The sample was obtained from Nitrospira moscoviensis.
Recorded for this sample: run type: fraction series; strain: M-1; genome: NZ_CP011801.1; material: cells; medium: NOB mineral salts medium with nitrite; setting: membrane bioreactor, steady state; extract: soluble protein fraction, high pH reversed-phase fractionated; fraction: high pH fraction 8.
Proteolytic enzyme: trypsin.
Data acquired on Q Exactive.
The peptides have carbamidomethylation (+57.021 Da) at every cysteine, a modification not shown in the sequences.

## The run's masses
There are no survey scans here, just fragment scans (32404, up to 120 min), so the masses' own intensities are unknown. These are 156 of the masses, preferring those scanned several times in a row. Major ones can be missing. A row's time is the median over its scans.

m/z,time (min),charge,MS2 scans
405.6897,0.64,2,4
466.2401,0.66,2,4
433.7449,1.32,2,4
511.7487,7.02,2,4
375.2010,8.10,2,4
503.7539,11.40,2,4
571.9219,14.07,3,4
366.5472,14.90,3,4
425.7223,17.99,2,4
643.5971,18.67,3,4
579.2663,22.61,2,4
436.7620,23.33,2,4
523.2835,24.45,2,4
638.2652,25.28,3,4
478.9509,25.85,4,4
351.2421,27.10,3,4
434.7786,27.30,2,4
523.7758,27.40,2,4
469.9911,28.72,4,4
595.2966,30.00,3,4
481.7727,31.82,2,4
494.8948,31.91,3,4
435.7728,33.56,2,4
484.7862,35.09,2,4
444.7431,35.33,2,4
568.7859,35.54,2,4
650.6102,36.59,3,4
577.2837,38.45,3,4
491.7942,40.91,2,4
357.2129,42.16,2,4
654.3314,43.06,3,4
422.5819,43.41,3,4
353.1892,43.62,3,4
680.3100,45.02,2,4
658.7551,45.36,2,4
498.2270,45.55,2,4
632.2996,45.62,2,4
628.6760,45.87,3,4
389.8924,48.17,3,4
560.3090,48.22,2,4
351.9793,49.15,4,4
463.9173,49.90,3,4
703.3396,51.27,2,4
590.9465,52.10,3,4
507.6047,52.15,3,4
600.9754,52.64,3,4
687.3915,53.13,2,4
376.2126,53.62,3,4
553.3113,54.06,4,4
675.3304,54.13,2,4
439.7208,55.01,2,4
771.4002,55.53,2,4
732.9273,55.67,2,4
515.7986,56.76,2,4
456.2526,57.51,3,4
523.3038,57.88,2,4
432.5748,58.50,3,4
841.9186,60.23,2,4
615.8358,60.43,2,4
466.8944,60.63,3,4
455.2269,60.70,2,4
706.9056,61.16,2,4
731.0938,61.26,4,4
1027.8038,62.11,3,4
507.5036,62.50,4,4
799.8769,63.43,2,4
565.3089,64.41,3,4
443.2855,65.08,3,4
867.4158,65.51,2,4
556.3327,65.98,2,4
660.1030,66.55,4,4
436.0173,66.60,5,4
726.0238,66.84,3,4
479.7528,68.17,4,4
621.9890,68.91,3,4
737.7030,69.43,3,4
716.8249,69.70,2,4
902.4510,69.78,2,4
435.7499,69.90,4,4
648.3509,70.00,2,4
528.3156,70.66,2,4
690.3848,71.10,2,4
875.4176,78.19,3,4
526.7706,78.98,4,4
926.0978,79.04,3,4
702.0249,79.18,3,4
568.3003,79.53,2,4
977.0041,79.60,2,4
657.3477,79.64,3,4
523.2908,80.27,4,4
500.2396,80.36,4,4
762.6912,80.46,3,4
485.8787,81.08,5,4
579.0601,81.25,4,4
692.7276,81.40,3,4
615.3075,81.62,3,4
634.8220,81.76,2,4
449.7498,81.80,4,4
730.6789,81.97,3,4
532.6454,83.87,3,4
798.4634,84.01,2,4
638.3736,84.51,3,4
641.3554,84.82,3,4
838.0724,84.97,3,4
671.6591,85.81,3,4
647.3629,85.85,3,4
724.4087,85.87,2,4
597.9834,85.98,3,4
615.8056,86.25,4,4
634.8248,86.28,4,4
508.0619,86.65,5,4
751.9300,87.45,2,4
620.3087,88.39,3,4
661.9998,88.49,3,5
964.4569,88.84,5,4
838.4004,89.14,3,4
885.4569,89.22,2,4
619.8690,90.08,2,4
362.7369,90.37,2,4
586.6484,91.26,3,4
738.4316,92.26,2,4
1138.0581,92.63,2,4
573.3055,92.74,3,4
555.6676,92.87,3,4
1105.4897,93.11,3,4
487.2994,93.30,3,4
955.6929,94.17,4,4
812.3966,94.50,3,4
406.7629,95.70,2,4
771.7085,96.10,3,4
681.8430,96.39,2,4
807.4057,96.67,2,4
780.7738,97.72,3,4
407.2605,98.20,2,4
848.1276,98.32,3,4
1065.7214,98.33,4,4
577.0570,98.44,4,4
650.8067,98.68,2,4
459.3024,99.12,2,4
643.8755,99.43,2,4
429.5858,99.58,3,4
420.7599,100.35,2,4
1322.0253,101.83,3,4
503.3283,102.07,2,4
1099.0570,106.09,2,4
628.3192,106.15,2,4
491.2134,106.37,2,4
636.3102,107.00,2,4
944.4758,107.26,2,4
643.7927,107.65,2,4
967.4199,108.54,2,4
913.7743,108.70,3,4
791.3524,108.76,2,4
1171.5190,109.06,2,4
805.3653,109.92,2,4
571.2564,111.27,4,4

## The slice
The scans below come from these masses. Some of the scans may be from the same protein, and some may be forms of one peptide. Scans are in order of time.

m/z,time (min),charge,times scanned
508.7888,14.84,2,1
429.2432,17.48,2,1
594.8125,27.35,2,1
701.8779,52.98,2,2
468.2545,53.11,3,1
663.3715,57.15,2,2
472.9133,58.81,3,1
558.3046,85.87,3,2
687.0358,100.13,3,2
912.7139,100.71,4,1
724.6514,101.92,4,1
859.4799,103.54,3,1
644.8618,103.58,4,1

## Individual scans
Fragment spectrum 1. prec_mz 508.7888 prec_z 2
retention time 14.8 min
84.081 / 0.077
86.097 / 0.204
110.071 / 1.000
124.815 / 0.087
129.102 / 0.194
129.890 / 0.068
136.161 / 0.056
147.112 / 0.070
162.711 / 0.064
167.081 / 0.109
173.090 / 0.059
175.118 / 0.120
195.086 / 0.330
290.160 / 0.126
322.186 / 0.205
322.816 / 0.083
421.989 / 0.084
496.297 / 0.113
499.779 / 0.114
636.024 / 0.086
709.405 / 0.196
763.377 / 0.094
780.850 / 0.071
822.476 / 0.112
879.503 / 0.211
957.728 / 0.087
Fragment matches:
y1 +R	175.118
y4 +AHI	496.297
y6 +NV	709.405
y7 +I	822.476
y8 +G	879.503
b2 +HG	195.086
b3-H2O	290.160
prec-H2O++	499.779
internal-AHI	322.186
Imm-L/I	86.097
Imm-H	110.071
Interpretation: HGINVAHIR
Confidence: 99%
Protein: Cation efflux system protein CzcA (czcA, A0A0K2GDU9)

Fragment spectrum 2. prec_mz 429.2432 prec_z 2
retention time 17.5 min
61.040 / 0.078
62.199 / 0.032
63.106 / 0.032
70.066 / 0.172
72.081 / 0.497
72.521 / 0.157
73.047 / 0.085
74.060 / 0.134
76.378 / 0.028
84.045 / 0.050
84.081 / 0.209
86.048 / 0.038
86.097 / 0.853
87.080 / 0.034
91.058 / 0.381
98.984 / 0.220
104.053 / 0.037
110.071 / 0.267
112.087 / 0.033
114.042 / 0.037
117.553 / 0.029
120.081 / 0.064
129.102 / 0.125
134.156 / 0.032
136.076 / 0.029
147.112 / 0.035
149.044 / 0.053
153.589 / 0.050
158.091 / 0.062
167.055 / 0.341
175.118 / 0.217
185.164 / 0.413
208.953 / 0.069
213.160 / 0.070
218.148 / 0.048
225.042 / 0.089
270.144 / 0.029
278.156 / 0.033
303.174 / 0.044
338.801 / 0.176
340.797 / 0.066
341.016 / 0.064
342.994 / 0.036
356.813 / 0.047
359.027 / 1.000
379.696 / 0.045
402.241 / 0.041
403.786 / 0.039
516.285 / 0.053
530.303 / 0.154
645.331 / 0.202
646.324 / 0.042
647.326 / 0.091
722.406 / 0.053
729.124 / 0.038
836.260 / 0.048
Fragment matches:
y1 +R	175.118
y3 +GA	303.174
y4 +V	402.241
y6 +GA	530.303
y7 +D	645.331
b2 +LV	213.160
y1-NH3	158.091
a2	185.164
Imm-V	72.081
Imm-L/I	86.097
Imm-R-NH3	112.087
Interpretation: LVDGAVGAR
Confidence: 98%
Protein: Dihydrolipoamide acetyltransferase component of pyruvate dehydrogenase complex (aceF, A0A0K2GHK3)

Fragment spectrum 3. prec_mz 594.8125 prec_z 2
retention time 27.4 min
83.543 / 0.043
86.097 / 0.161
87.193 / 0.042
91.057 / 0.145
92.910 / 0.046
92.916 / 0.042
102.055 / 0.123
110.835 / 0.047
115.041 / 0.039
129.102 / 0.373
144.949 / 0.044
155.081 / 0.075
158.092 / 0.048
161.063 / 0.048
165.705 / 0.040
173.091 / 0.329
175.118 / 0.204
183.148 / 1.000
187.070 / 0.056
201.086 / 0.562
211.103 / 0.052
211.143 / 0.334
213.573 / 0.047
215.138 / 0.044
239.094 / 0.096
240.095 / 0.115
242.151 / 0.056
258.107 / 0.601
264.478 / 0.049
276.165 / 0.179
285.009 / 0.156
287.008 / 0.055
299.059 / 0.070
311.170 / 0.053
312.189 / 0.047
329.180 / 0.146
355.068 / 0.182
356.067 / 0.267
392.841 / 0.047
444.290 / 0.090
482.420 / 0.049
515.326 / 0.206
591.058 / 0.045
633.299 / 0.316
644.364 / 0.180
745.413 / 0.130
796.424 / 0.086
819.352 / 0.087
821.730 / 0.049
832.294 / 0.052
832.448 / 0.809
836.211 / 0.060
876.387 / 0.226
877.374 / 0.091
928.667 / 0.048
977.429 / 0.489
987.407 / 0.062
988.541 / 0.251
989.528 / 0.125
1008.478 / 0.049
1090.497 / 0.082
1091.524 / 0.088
Fragment matches:
y1 +R	175.118
y4 +AVV	444.290
y5 +A	515.326
y6 +E	644.364
y7 +T	745.413
y8 +S	832.448
y10 +GV	988.541
b2 +AE	201.086
b3 +G	258.107
y1-NH3	158.092
b3-H2O	240.095
a2	173.091
internal-AAV	242.151
Imm-E	102.055
Interpretation: AEGVSTEAAVVR
Confidence: 99%
Protein: Cation efflux system protein CzcA (czcA, A0A0K2GDU9)

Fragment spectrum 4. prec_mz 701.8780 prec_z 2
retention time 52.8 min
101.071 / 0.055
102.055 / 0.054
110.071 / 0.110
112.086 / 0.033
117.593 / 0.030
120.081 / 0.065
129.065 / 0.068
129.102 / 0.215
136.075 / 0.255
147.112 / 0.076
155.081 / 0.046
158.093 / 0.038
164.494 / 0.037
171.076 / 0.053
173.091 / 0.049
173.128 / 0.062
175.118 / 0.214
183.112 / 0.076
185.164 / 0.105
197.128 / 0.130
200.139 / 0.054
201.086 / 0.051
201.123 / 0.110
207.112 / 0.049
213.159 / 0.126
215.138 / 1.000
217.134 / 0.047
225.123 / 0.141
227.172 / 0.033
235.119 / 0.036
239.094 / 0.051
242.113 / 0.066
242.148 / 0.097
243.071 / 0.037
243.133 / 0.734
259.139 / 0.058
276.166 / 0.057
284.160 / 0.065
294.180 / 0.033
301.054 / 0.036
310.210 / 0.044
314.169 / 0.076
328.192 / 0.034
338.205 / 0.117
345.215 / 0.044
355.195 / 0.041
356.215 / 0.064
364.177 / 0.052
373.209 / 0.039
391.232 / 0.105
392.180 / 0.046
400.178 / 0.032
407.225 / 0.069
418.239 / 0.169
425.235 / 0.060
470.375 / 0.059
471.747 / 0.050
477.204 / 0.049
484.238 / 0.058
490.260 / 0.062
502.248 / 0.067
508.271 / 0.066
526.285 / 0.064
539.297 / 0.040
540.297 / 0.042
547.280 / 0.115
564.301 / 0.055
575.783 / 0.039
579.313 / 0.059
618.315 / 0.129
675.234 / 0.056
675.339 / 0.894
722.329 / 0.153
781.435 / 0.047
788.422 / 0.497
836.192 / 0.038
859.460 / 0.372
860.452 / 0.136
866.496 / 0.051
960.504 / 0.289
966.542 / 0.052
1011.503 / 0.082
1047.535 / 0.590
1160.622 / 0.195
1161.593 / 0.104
Fragment matches:
y1 +R	175.118
y2 +T	276.166
y4 +AA	418.239
y5 +E	547.280
y6 +A	618.315
y7 +G	675.339
y8 +I	788.422
y9 +A	859.460
y10 +T	960.504
y11 +S	1047.535
y12 +I	1160.622
b2 +EI	243.133
b3 +I	356.215
y1-NH3	158.093
y2-NH3	259.139
y10-H2O++	471.747
b2-H2O	225.123
b3-H2O	338.205
b4-H2O	425.235
b5-H2O	526.285
a1	102.055
a2	215.138
internal-GA-CO	101.071
internal-GA	129.065
internal-TA-H2O	155.081
internal-TA	173.091
internal-IS-CO	173.128
internal-IS-H2O	183.112
internal-AE	201.086
internal-IS	201.123
internal-II	227.172
internal-AIG	242.148
internal-ISTA	373.209
Imm-R-NH3	112.086
Interpretation: EIISTAIGAEAATR
Confidence: 99%
Protein: Cation efflux system protein CzcA (czcA, A0A0K2GDU9)

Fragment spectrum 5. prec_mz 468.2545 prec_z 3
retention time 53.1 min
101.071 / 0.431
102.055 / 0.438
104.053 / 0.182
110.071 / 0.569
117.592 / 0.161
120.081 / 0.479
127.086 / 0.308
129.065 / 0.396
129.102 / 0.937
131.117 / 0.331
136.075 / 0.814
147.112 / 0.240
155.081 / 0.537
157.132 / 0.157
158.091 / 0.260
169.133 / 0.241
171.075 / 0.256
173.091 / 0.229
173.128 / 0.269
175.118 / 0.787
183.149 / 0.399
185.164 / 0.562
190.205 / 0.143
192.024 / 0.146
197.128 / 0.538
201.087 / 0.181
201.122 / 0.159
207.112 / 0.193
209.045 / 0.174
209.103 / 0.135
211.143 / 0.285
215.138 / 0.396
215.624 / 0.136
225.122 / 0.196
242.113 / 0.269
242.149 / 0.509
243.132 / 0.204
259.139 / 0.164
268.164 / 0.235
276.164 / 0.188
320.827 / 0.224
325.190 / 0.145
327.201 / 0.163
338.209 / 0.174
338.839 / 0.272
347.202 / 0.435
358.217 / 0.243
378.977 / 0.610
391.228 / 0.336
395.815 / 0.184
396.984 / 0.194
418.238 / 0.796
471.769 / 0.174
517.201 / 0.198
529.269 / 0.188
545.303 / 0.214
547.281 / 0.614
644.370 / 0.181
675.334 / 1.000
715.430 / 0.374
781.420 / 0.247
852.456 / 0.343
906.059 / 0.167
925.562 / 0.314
Same neutral mass as scan 4, at another charge and at about the same time. Shared peaks include scan 4's b2, y1, y2, y4, y5 and y7.
Fragment matches:
y1 +R	175.118
y2 +T	276.164
y3 +A	347.202
y4 +A	418.238
y5 +E	547.281
y7 +GA	675.334
b2 +EI	243.132
y1-NH3	158.091
y2-NH3	259.139
y5-H2O	529.269
b2-H2O	225.122
b3-H2O	338.209
a1	102.055
a2	215.138
internal-AIG	242.149
Interpretation: EIISTAIGAEAATR
Confidence: 99%
Protein: Cation efflux system protein CzcA (czcA, A0A0K2GDU9)

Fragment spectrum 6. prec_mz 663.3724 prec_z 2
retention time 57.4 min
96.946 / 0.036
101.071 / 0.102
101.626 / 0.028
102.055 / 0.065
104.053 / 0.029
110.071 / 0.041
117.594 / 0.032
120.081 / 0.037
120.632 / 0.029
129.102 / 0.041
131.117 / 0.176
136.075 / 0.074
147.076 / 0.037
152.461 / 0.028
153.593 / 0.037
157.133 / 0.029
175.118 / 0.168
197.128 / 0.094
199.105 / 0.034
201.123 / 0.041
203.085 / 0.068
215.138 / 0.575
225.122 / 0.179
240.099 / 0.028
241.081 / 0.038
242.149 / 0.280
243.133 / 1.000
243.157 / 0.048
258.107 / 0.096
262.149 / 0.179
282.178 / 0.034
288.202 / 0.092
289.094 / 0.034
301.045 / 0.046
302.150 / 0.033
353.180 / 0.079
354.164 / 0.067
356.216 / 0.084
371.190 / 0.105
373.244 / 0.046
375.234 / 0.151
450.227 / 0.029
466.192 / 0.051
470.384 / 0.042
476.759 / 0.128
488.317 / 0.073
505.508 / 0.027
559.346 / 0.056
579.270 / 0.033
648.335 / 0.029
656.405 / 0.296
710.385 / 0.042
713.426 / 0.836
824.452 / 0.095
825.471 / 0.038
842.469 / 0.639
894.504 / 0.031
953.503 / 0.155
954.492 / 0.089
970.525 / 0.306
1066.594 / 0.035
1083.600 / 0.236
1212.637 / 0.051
Fragment matches:
y1 +R	175.118
y2 +S	262.149
y3 +I	375.234
y4 +L	488.317
y6 +PA	656.405
y7 +G	713.426
y8 +E	842.469
y9 +Q	970.525
y10 +L	1083.600
b2 +IE	243.133
b3 +L	356.216
y8-H2O	824.452
y9-NH3	953.503
y9-H2O++	476.759
b2-H2O	225.122
a2	215.138
internal-IS	201.123
internal-QE-H2O	240.099
internal-LQ	242.149
internal-QE	258.107
internal-PAL	282.178
internal-ELQ-H2O	353.180
internal-ELQ	371.190
Imm-Q	101.071
Imm-E	102.055
Interpretation: IELQEGPALISR
Confidence: 99%
Protein: Cation efflux system protein CzcA (czcA, A0A0K2GDU9)

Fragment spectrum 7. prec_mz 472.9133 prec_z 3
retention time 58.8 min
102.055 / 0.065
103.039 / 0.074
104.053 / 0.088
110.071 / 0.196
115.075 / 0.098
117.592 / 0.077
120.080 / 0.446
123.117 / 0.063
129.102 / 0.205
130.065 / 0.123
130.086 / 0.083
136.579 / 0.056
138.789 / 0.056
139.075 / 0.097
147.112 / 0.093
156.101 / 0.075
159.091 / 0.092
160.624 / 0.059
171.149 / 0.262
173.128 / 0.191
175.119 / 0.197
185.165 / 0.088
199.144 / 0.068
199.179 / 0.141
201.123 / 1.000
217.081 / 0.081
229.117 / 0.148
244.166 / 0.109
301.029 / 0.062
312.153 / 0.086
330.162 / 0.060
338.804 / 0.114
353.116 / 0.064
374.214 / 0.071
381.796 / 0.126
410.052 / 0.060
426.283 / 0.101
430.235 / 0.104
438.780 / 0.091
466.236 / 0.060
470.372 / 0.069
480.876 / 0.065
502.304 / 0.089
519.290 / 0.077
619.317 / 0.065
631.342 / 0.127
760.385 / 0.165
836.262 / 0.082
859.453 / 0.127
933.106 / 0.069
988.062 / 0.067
Fragment matches:
y1 +K	147.112
y4 +AQR	502.304
y5 +E	631.342
y6 +E	760.385
y7 +V	859.453
y7++	430.235
b2 +DI	229.117
y1-H2O	129.102
y1-NH3	130.086
a2	201.123
a3	330.162
Imm-E	102.055
Interpretation: DIESIVEEAQRK
Confidence: 99%
Protein: Cation efflux system protein CzcA (czcA, A0A0K2GDU9)

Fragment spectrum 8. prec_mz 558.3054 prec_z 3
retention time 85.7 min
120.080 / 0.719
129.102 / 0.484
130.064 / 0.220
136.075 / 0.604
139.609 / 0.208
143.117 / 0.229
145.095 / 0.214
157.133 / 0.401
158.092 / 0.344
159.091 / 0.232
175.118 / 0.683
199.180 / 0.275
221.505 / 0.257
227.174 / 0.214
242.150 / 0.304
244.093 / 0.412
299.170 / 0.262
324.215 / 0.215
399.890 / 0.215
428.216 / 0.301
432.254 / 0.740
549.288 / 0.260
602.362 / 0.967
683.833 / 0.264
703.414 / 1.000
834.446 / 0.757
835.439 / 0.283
Fragment matches:
y1 +R	175.118
y4 +TGV	432.254
y6 +GI	602.362
y7 +T	703.414
y8 +M	834.446
b4	428.216
y1-NH3	158.092
a2	157.133
internal-QI	242.150
internal-DQ	244.093
internal-IQG	299.170
Interpretation: LADQIQGIMTGITGVR
Confidence: 90%
Protein: Cation efflux system protein CzcA (czcA, A0A0K2GDU9)

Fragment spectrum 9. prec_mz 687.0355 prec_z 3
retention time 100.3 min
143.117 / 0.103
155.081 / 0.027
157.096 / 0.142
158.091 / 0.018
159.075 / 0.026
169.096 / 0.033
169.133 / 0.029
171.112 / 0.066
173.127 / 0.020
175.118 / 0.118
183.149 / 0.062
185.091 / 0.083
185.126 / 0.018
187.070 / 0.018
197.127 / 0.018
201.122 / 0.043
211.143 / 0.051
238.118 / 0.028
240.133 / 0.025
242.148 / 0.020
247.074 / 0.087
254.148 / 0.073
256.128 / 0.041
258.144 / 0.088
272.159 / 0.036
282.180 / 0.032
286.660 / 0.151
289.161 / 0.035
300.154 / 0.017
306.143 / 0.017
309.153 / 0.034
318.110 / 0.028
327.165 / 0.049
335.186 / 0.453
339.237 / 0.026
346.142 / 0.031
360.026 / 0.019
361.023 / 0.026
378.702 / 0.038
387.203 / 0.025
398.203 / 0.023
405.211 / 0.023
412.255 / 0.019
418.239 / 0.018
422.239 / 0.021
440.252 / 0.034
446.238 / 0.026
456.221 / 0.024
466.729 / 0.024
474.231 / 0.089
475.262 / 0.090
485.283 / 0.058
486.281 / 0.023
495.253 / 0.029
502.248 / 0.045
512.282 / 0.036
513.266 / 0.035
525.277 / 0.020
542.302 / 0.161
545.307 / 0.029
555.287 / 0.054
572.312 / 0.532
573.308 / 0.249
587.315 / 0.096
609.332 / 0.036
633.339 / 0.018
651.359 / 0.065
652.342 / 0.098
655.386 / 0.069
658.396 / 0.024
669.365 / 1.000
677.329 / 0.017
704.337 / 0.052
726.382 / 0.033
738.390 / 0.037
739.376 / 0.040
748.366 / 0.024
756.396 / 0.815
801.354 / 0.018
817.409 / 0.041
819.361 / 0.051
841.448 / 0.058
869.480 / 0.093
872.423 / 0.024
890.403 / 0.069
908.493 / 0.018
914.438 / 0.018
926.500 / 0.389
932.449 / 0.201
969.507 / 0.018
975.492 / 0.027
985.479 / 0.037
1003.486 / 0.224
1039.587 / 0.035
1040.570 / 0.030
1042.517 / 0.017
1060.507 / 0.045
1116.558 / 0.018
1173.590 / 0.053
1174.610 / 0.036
Fragment matches:
y1 +R	175.118
y4 +RDV	545.307
y16+++	587.315
b2 +LA	185.126
b3 +D	300.154
b6 +QIQ	669.365
b7 +G	726.382
y1-NH3	158.091
b6-NH3	652.342
a3	272.159
Interpretation: LADQIQGIM(ox)TGITGVRDVR
Confidence: 90%
Protein: Cation efflux system protein CzcA (czcA, A0A0K2GDU9)

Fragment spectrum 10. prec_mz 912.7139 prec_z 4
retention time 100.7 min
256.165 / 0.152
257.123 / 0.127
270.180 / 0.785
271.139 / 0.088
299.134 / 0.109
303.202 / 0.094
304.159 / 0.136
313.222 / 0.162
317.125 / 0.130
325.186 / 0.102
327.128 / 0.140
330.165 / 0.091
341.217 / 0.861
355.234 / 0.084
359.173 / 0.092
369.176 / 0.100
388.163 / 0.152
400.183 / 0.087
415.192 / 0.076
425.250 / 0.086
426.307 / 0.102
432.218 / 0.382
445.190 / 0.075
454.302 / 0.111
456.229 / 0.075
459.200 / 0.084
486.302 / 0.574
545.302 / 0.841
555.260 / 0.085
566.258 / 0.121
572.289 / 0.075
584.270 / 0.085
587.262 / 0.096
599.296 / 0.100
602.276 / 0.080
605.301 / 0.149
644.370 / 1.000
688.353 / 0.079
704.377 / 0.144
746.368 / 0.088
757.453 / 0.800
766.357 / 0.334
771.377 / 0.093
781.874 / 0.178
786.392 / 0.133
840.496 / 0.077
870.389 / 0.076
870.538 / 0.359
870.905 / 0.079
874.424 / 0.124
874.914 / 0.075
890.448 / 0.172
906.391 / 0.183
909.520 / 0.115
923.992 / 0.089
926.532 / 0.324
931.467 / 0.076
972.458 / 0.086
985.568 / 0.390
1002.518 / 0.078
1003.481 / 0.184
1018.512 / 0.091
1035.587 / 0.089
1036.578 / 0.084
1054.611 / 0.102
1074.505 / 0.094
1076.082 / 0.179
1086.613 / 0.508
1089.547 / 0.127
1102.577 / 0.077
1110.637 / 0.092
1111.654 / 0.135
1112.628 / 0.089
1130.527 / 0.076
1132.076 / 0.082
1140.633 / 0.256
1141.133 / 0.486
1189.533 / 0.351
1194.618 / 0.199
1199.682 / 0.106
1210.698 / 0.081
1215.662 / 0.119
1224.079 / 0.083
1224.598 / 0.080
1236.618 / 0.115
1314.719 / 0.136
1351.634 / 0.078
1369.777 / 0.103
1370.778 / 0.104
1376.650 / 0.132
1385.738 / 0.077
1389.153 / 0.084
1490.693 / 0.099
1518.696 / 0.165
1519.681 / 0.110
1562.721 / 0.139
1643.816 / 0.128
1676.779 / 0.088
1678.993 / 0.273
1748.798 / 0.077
Fragment matches:
y2 +ER	304.159
y3 +Q	432.218
y4 +L	545.302
y5 +V	644.370
y6 +L	757.453
y7 +L	870.538
y8 +D	985.568
y9 +T	1086.613
y10 +I	1199.682
y11 +D	1314.719
y20++	1194.618
b3 +IAA	256.165
b6 +NMA	572.289
b8 +QA	771.377
b22++	1224.079
y3-NH3	415.192
b6-NH3	555.260
internal-AAN	257.123
internal-AQA	271.139
internal-ANM	317.125
internal-DIT	330.165
internal-VLQ	341.217
internal-AANM	388.163
internal-DITD	445.190
internal-LVLQ	454.302
internal-PHVHQF	746.368
Interpretation: IAANMAQAWSTIPHVHQFQEADITDLLVLQER with an M+2 precursor
Confidence: 98%
Protein: Dihydrolipoamide acetyltransferase component of pyruvate dehydrogenase complex (aceF, A0A0K2GHK3)

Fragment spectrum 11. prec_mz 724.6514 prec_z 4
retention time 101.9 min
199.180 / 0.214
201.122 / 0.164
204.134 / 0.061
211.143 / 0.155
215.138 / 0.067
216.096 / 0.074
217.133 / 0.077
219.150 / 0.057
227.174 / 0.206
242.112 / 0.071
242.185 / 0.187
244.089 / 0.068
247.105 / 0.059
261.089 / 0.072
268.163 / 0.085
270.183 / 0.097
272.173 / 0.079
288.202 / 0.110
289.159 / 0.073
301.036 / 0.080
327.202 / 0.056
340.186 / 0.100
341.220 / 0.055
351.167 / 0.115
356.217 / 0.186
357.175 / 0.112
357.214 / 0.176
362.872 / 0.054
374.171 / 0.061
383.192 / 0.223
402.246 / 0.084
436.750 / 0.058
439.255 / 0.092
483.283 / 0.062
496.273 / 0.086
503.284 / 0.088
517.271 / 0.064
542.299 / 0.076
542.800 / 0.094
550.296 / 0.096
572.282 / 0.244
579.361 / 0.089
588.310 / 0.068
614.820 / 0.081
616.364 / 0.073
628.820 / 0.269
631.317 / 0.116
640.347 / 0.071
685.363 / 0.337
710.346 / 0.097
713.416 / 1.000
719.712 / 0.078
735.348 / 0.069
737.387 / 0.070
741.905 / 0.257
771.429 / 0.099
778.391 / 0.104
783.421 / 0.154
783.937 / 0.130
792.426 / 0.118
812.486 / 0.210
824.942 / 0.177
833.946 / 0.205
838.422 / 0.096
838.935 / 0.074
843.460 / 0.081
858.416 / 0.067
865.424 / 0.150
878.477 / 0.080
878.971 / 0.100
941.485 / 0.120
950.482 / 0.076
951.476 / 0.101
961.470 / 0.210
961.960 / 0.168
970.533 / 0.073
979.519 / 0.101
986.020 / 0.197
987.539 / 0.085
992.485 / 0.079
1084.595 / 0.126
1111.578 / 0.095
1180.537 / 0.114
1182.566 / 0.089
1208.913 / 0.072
Fragment matches:
y5	503.284
y6 +L	616.364
y7 +P	713.416
y7++	357.214
y8 +V	812.486
b6	735.348
b10++	572.282
b11++ +I	628.820
b12++ +L	685.363
b13++ +L	741.905
b14++ +T	792.426
b16++ +TA	878.477
b18++ +SG	950.482
b19++ +A	986.020
y2-NH3	201.122
b14-H2O++	783.421
b15-H2O++	833.946
b18-H2O++	941.485
internal-ASG	216.096
internal-PLG	268.163
internal-GALV	341.220
internal-GDLA	357.175
internal-PLGD	383.192
internal-PLGDL	496.273
b16++ isotope	878.971
Interpretation: YRNSVDTIGHILLTTASGALVPLGDLAK
Confidence: 90%
Protein: Cation efflux system protein CzcA (czcA, A0A0K2GDU9)

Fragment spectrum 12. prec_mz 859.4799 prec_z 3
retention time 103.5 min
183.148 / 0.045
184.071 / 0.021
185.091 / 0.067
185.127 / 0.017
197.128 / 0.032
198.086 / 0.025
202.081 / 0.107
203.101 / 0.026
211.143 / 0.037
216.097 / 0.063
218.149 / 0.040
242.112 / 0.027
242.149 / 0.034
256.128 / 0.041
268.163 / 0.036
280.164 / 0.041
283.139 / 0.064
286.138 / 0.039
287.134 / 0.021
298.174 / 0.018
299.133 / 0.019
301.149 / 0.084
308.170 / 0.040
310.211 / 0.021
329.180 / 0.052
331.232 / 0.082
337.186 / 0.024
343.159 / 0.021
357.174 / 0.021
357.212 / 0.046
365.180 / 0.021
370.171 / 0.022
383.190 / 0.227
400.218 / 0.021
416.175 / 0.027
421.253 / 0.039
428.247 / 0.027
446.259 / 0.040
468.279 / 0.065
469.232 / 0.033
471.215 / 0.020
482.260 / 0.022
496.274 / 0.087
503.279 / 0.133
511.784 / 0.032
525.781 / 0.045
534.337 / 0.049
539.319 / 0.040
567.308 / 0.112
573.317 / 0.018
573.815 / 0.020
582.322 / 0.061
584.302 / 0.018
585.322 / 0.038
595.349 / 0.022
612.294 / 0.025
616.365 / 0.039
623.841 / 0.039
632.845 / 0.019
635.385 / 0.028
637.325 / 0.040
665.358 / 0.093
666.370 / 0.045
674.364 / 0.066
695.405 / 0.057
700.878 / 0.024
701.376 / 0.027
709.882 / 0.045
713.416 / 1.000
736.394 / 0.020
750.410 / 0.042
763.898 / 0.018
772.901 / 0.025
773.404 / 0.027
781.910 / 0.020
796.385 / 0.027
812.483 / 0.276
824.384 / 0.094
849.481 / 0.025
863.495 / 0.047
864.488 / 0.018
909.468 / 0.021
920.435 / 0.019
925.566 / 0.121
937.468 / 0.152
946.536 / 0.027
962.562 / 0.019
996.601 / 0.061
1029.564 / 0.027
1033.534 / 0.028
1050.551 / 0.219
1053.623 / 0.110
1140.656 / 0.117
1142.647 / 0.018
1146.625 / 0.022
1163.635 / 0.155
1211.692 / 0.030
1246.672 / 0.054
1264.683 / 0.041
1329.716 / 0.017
Compared with scan 11, this peptide measures about 319.16 Da lighter. Shared peaks include scan 11's y5, y6, y7, y7++ and y8. Shifted by that mass, divided by the ion's charge: scan 11's b12++ to 525.781 (b10++ here), b13++ to 582.322 (b11++ here), b14++ to 632.845 (b12++ here).
Fragment matches:
y2 +AK	218.149
y3 +L	331.232
y4 +D	446.259
y5 +G	503.279
y6 +L	616.365
y7 +P	713.416
y7++	357.212
y8 +V	812.483
y9 +L	925.566
y10 +A	996.601
y11 +G	1053.623
y12 +S	1140.656
y13 +A	1211.692
b2 +NS	202.081
b3 +V	301.149
b4 +D	416.175
b8	824.384
b9 +I	937.468
b10 +L	1050.551
b10++	525.781
b11 +L	1163.635
b11++	582.322
b12 +T	1264.683
b12++	632.845
y4-H2O	428.247
y7-H2O	695.405
b2-H2O	184.071
b3-H2O	283.139
b6-H2O	612.294
b9-NH3	920.435
b10-NH3	1033.534
b11-H2O++	573.317
b12-H2O	1246.672
b12-H2O++	623.841
b13-H2O++	674.364
b14-H2O++	709.882
b16-H2O++	781.910
a8	796.385
a9	909.468
internal-PL-CO	183.148
internal-TT-H2O	185.091
internal-AL	185.127
internal-VP	197.128
internal-ASG-H2O	198.086
internal-TT	203.101
internal-PL	211.143
internal-ASG	216.097
internal-GAL	242.149
internal-PLG	268.163
internal-LGD	286.138
internal-ASGA	287.134
internal-IGH	308.170
internal-LVP	310.211
internal-SGAL	329.180
internal-GDLA	357.174
internal-PLGD	383.190
internal-IGHI	421.253
internal-PLGDL	496.274
internal-PLGDLA	567.308
b11-H2O++ isotope	573.815
Interpretation: NSVDTIGHILLTTASGALVPLGDLAK
Confidence: 99%
Protein: Cation efflux system protein CzcA (czcA, A0A0K2GDU9)

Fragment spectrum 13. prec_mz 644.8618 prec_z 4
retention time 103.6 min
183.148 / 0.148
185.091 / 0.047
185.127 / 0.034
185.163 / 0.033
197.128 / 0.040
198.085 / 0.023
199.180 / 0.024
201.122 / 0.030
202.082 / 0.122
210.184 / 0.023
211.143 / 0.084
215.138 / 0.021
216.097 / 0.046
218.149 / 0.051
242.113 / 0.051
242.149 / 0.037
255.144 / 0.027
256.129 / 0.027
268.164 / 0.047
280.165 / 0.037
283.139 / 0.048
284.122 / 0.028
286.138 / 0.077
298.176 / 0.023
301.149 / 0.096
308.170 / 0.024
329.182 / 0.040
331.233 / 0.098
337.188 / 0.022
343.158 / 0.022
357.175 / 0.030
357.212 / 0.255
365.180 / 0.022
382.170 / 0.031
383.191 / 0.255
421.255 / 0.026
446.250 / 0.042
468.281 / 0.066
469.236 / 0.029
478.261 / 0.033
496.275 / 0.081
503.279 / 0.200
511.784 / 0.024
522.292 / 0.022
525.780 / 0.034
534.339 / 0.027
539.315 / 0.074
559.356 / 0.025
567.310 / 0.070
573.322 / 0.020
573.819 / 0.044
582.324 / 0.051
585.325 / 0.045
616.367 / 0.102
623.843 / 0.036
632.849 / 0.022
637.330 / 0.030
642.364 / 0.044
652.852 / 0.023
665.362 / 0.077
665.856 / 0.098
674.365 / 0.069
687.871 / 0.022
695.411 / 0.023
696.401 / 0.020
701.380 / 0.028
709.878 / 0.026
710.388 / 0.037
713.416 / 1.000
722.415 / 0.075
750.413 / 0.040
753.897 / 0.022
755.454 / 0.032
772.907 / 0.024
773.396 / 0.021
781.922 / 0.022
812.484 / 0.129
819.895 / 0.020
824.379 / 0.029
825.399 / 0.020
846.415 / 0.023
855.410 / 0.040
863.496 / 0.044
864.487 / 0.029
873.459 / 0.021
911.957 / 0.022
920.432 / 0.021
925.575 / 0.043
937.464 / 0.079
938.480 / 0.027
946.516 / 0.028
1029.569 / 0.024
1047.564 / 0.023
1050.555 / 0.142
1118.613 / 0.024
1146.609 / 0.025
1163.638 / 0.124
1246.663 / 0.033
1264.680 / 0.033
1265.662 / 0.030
The same neutral mass as scan 12, in a different charge state and at about the same time. The peaks in common include scan 12's y2, y3, y5, y6, y7, y7++, y8 and y9.
Fragment matches:
y2 +AK	218.149
y3 +L	331.233
y5 +GD	503.279
y6 +L	616.367
y7 +P	713.416
y7++	357.212
y8 +V	812.484
y9 +L	925.575
b2 +NS	202.082
b3 +V	301.149
b9	937.464
b9++	469.236
b10 +L	1050.555
b10++	525.780
b11 +L	1163.638
b11++	582.324
b12 +T	1264.680
b12++	632.849
y2-NH3	201.122
y7-H2O	695.411
b3-H2O	283.139
b3-NH3	284.122
b11-NH3	1146.609
b11-H2O++	573.322
b12-H2O	1246.663
b12-H2O++	623.843
b13-H2O++	674.365
b14-H2O++	709.878
b15-NH3++	753.897
internal-PL-CO	183.148
internal-AL	185.127
internal-VP	197.128
internal-ASG-H2O	198.085
internal-PL	211.143
internal-TI	215.138
internal-ASG	216.097
internal-GAL	242.149
internal-PLG	268.164
internal-LGD	286.138
internal-IGH	308.170
internal-SGAL	329.182
internal-GDLA	357.175
internal-PLGD	383.191
internal-IGHI	421.255
internal-PLGDL	496.275
internal-PLGDLA	567.310
Interpretation: NSVDTIGHILLTTASGALVPLGDLAK
Confidence: 99%
Protein: Cation efflux system protein CzcA (czcA, A0A0K2GDU9)

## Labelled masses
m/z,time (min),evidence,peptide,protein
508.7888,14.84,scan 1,HGINVAHIR,czcA
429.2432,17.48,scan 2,LVDGAVGAR,aceF
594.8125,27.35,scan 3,AEGVSTEAAVVR,czcA
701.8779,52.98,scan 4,EIISTAIGAEAATR,czcA
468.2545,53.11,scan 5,EIISTAIGAEAATR,czcA
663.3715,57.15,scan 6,IELQEGPALISR,czcA
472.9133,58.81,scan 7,DIESIVEEAQRK,czcA
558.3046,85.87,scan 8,LADQIQGIMTGITGVR,czcA
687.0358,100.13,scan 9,LADQIQGIM(ox)TGITGVRDVR,czcA
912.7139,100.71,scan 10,IAANMAQAWSTIPHVHQFQEADITDLLVLQER with an M+2 precursor,aceF
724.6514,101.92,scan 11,YRNSVDTIGHILLTTASGALVPLGDLAK,czcA
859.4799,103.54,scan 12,NSVDTIGHILLTTASGALVPLGDLAK,czcA
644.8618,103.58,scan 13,NSVDTIGHILLTTASGALVPLGDLAK,czcA

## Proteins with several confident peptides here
- Scans 1, 3, 4, 5, 6, 7, 8, 9, 11, 12 and 13: 9 peptides of Cation efflux system protein CzcA (czcA, A0A0K2GDU9). These scans cover residues 696-714, 736-758, 776-815, 832-843 and 953-964 of its 1055 residues.
- Scans 2 and 10: 2 peptides of Dihydrolipoamide acetyltransferase component of pyruvate dehydrogenase complex (aceF, A0A0K2GHK3). These scans cover residues 225-256 and 416-424 of its 443 residues.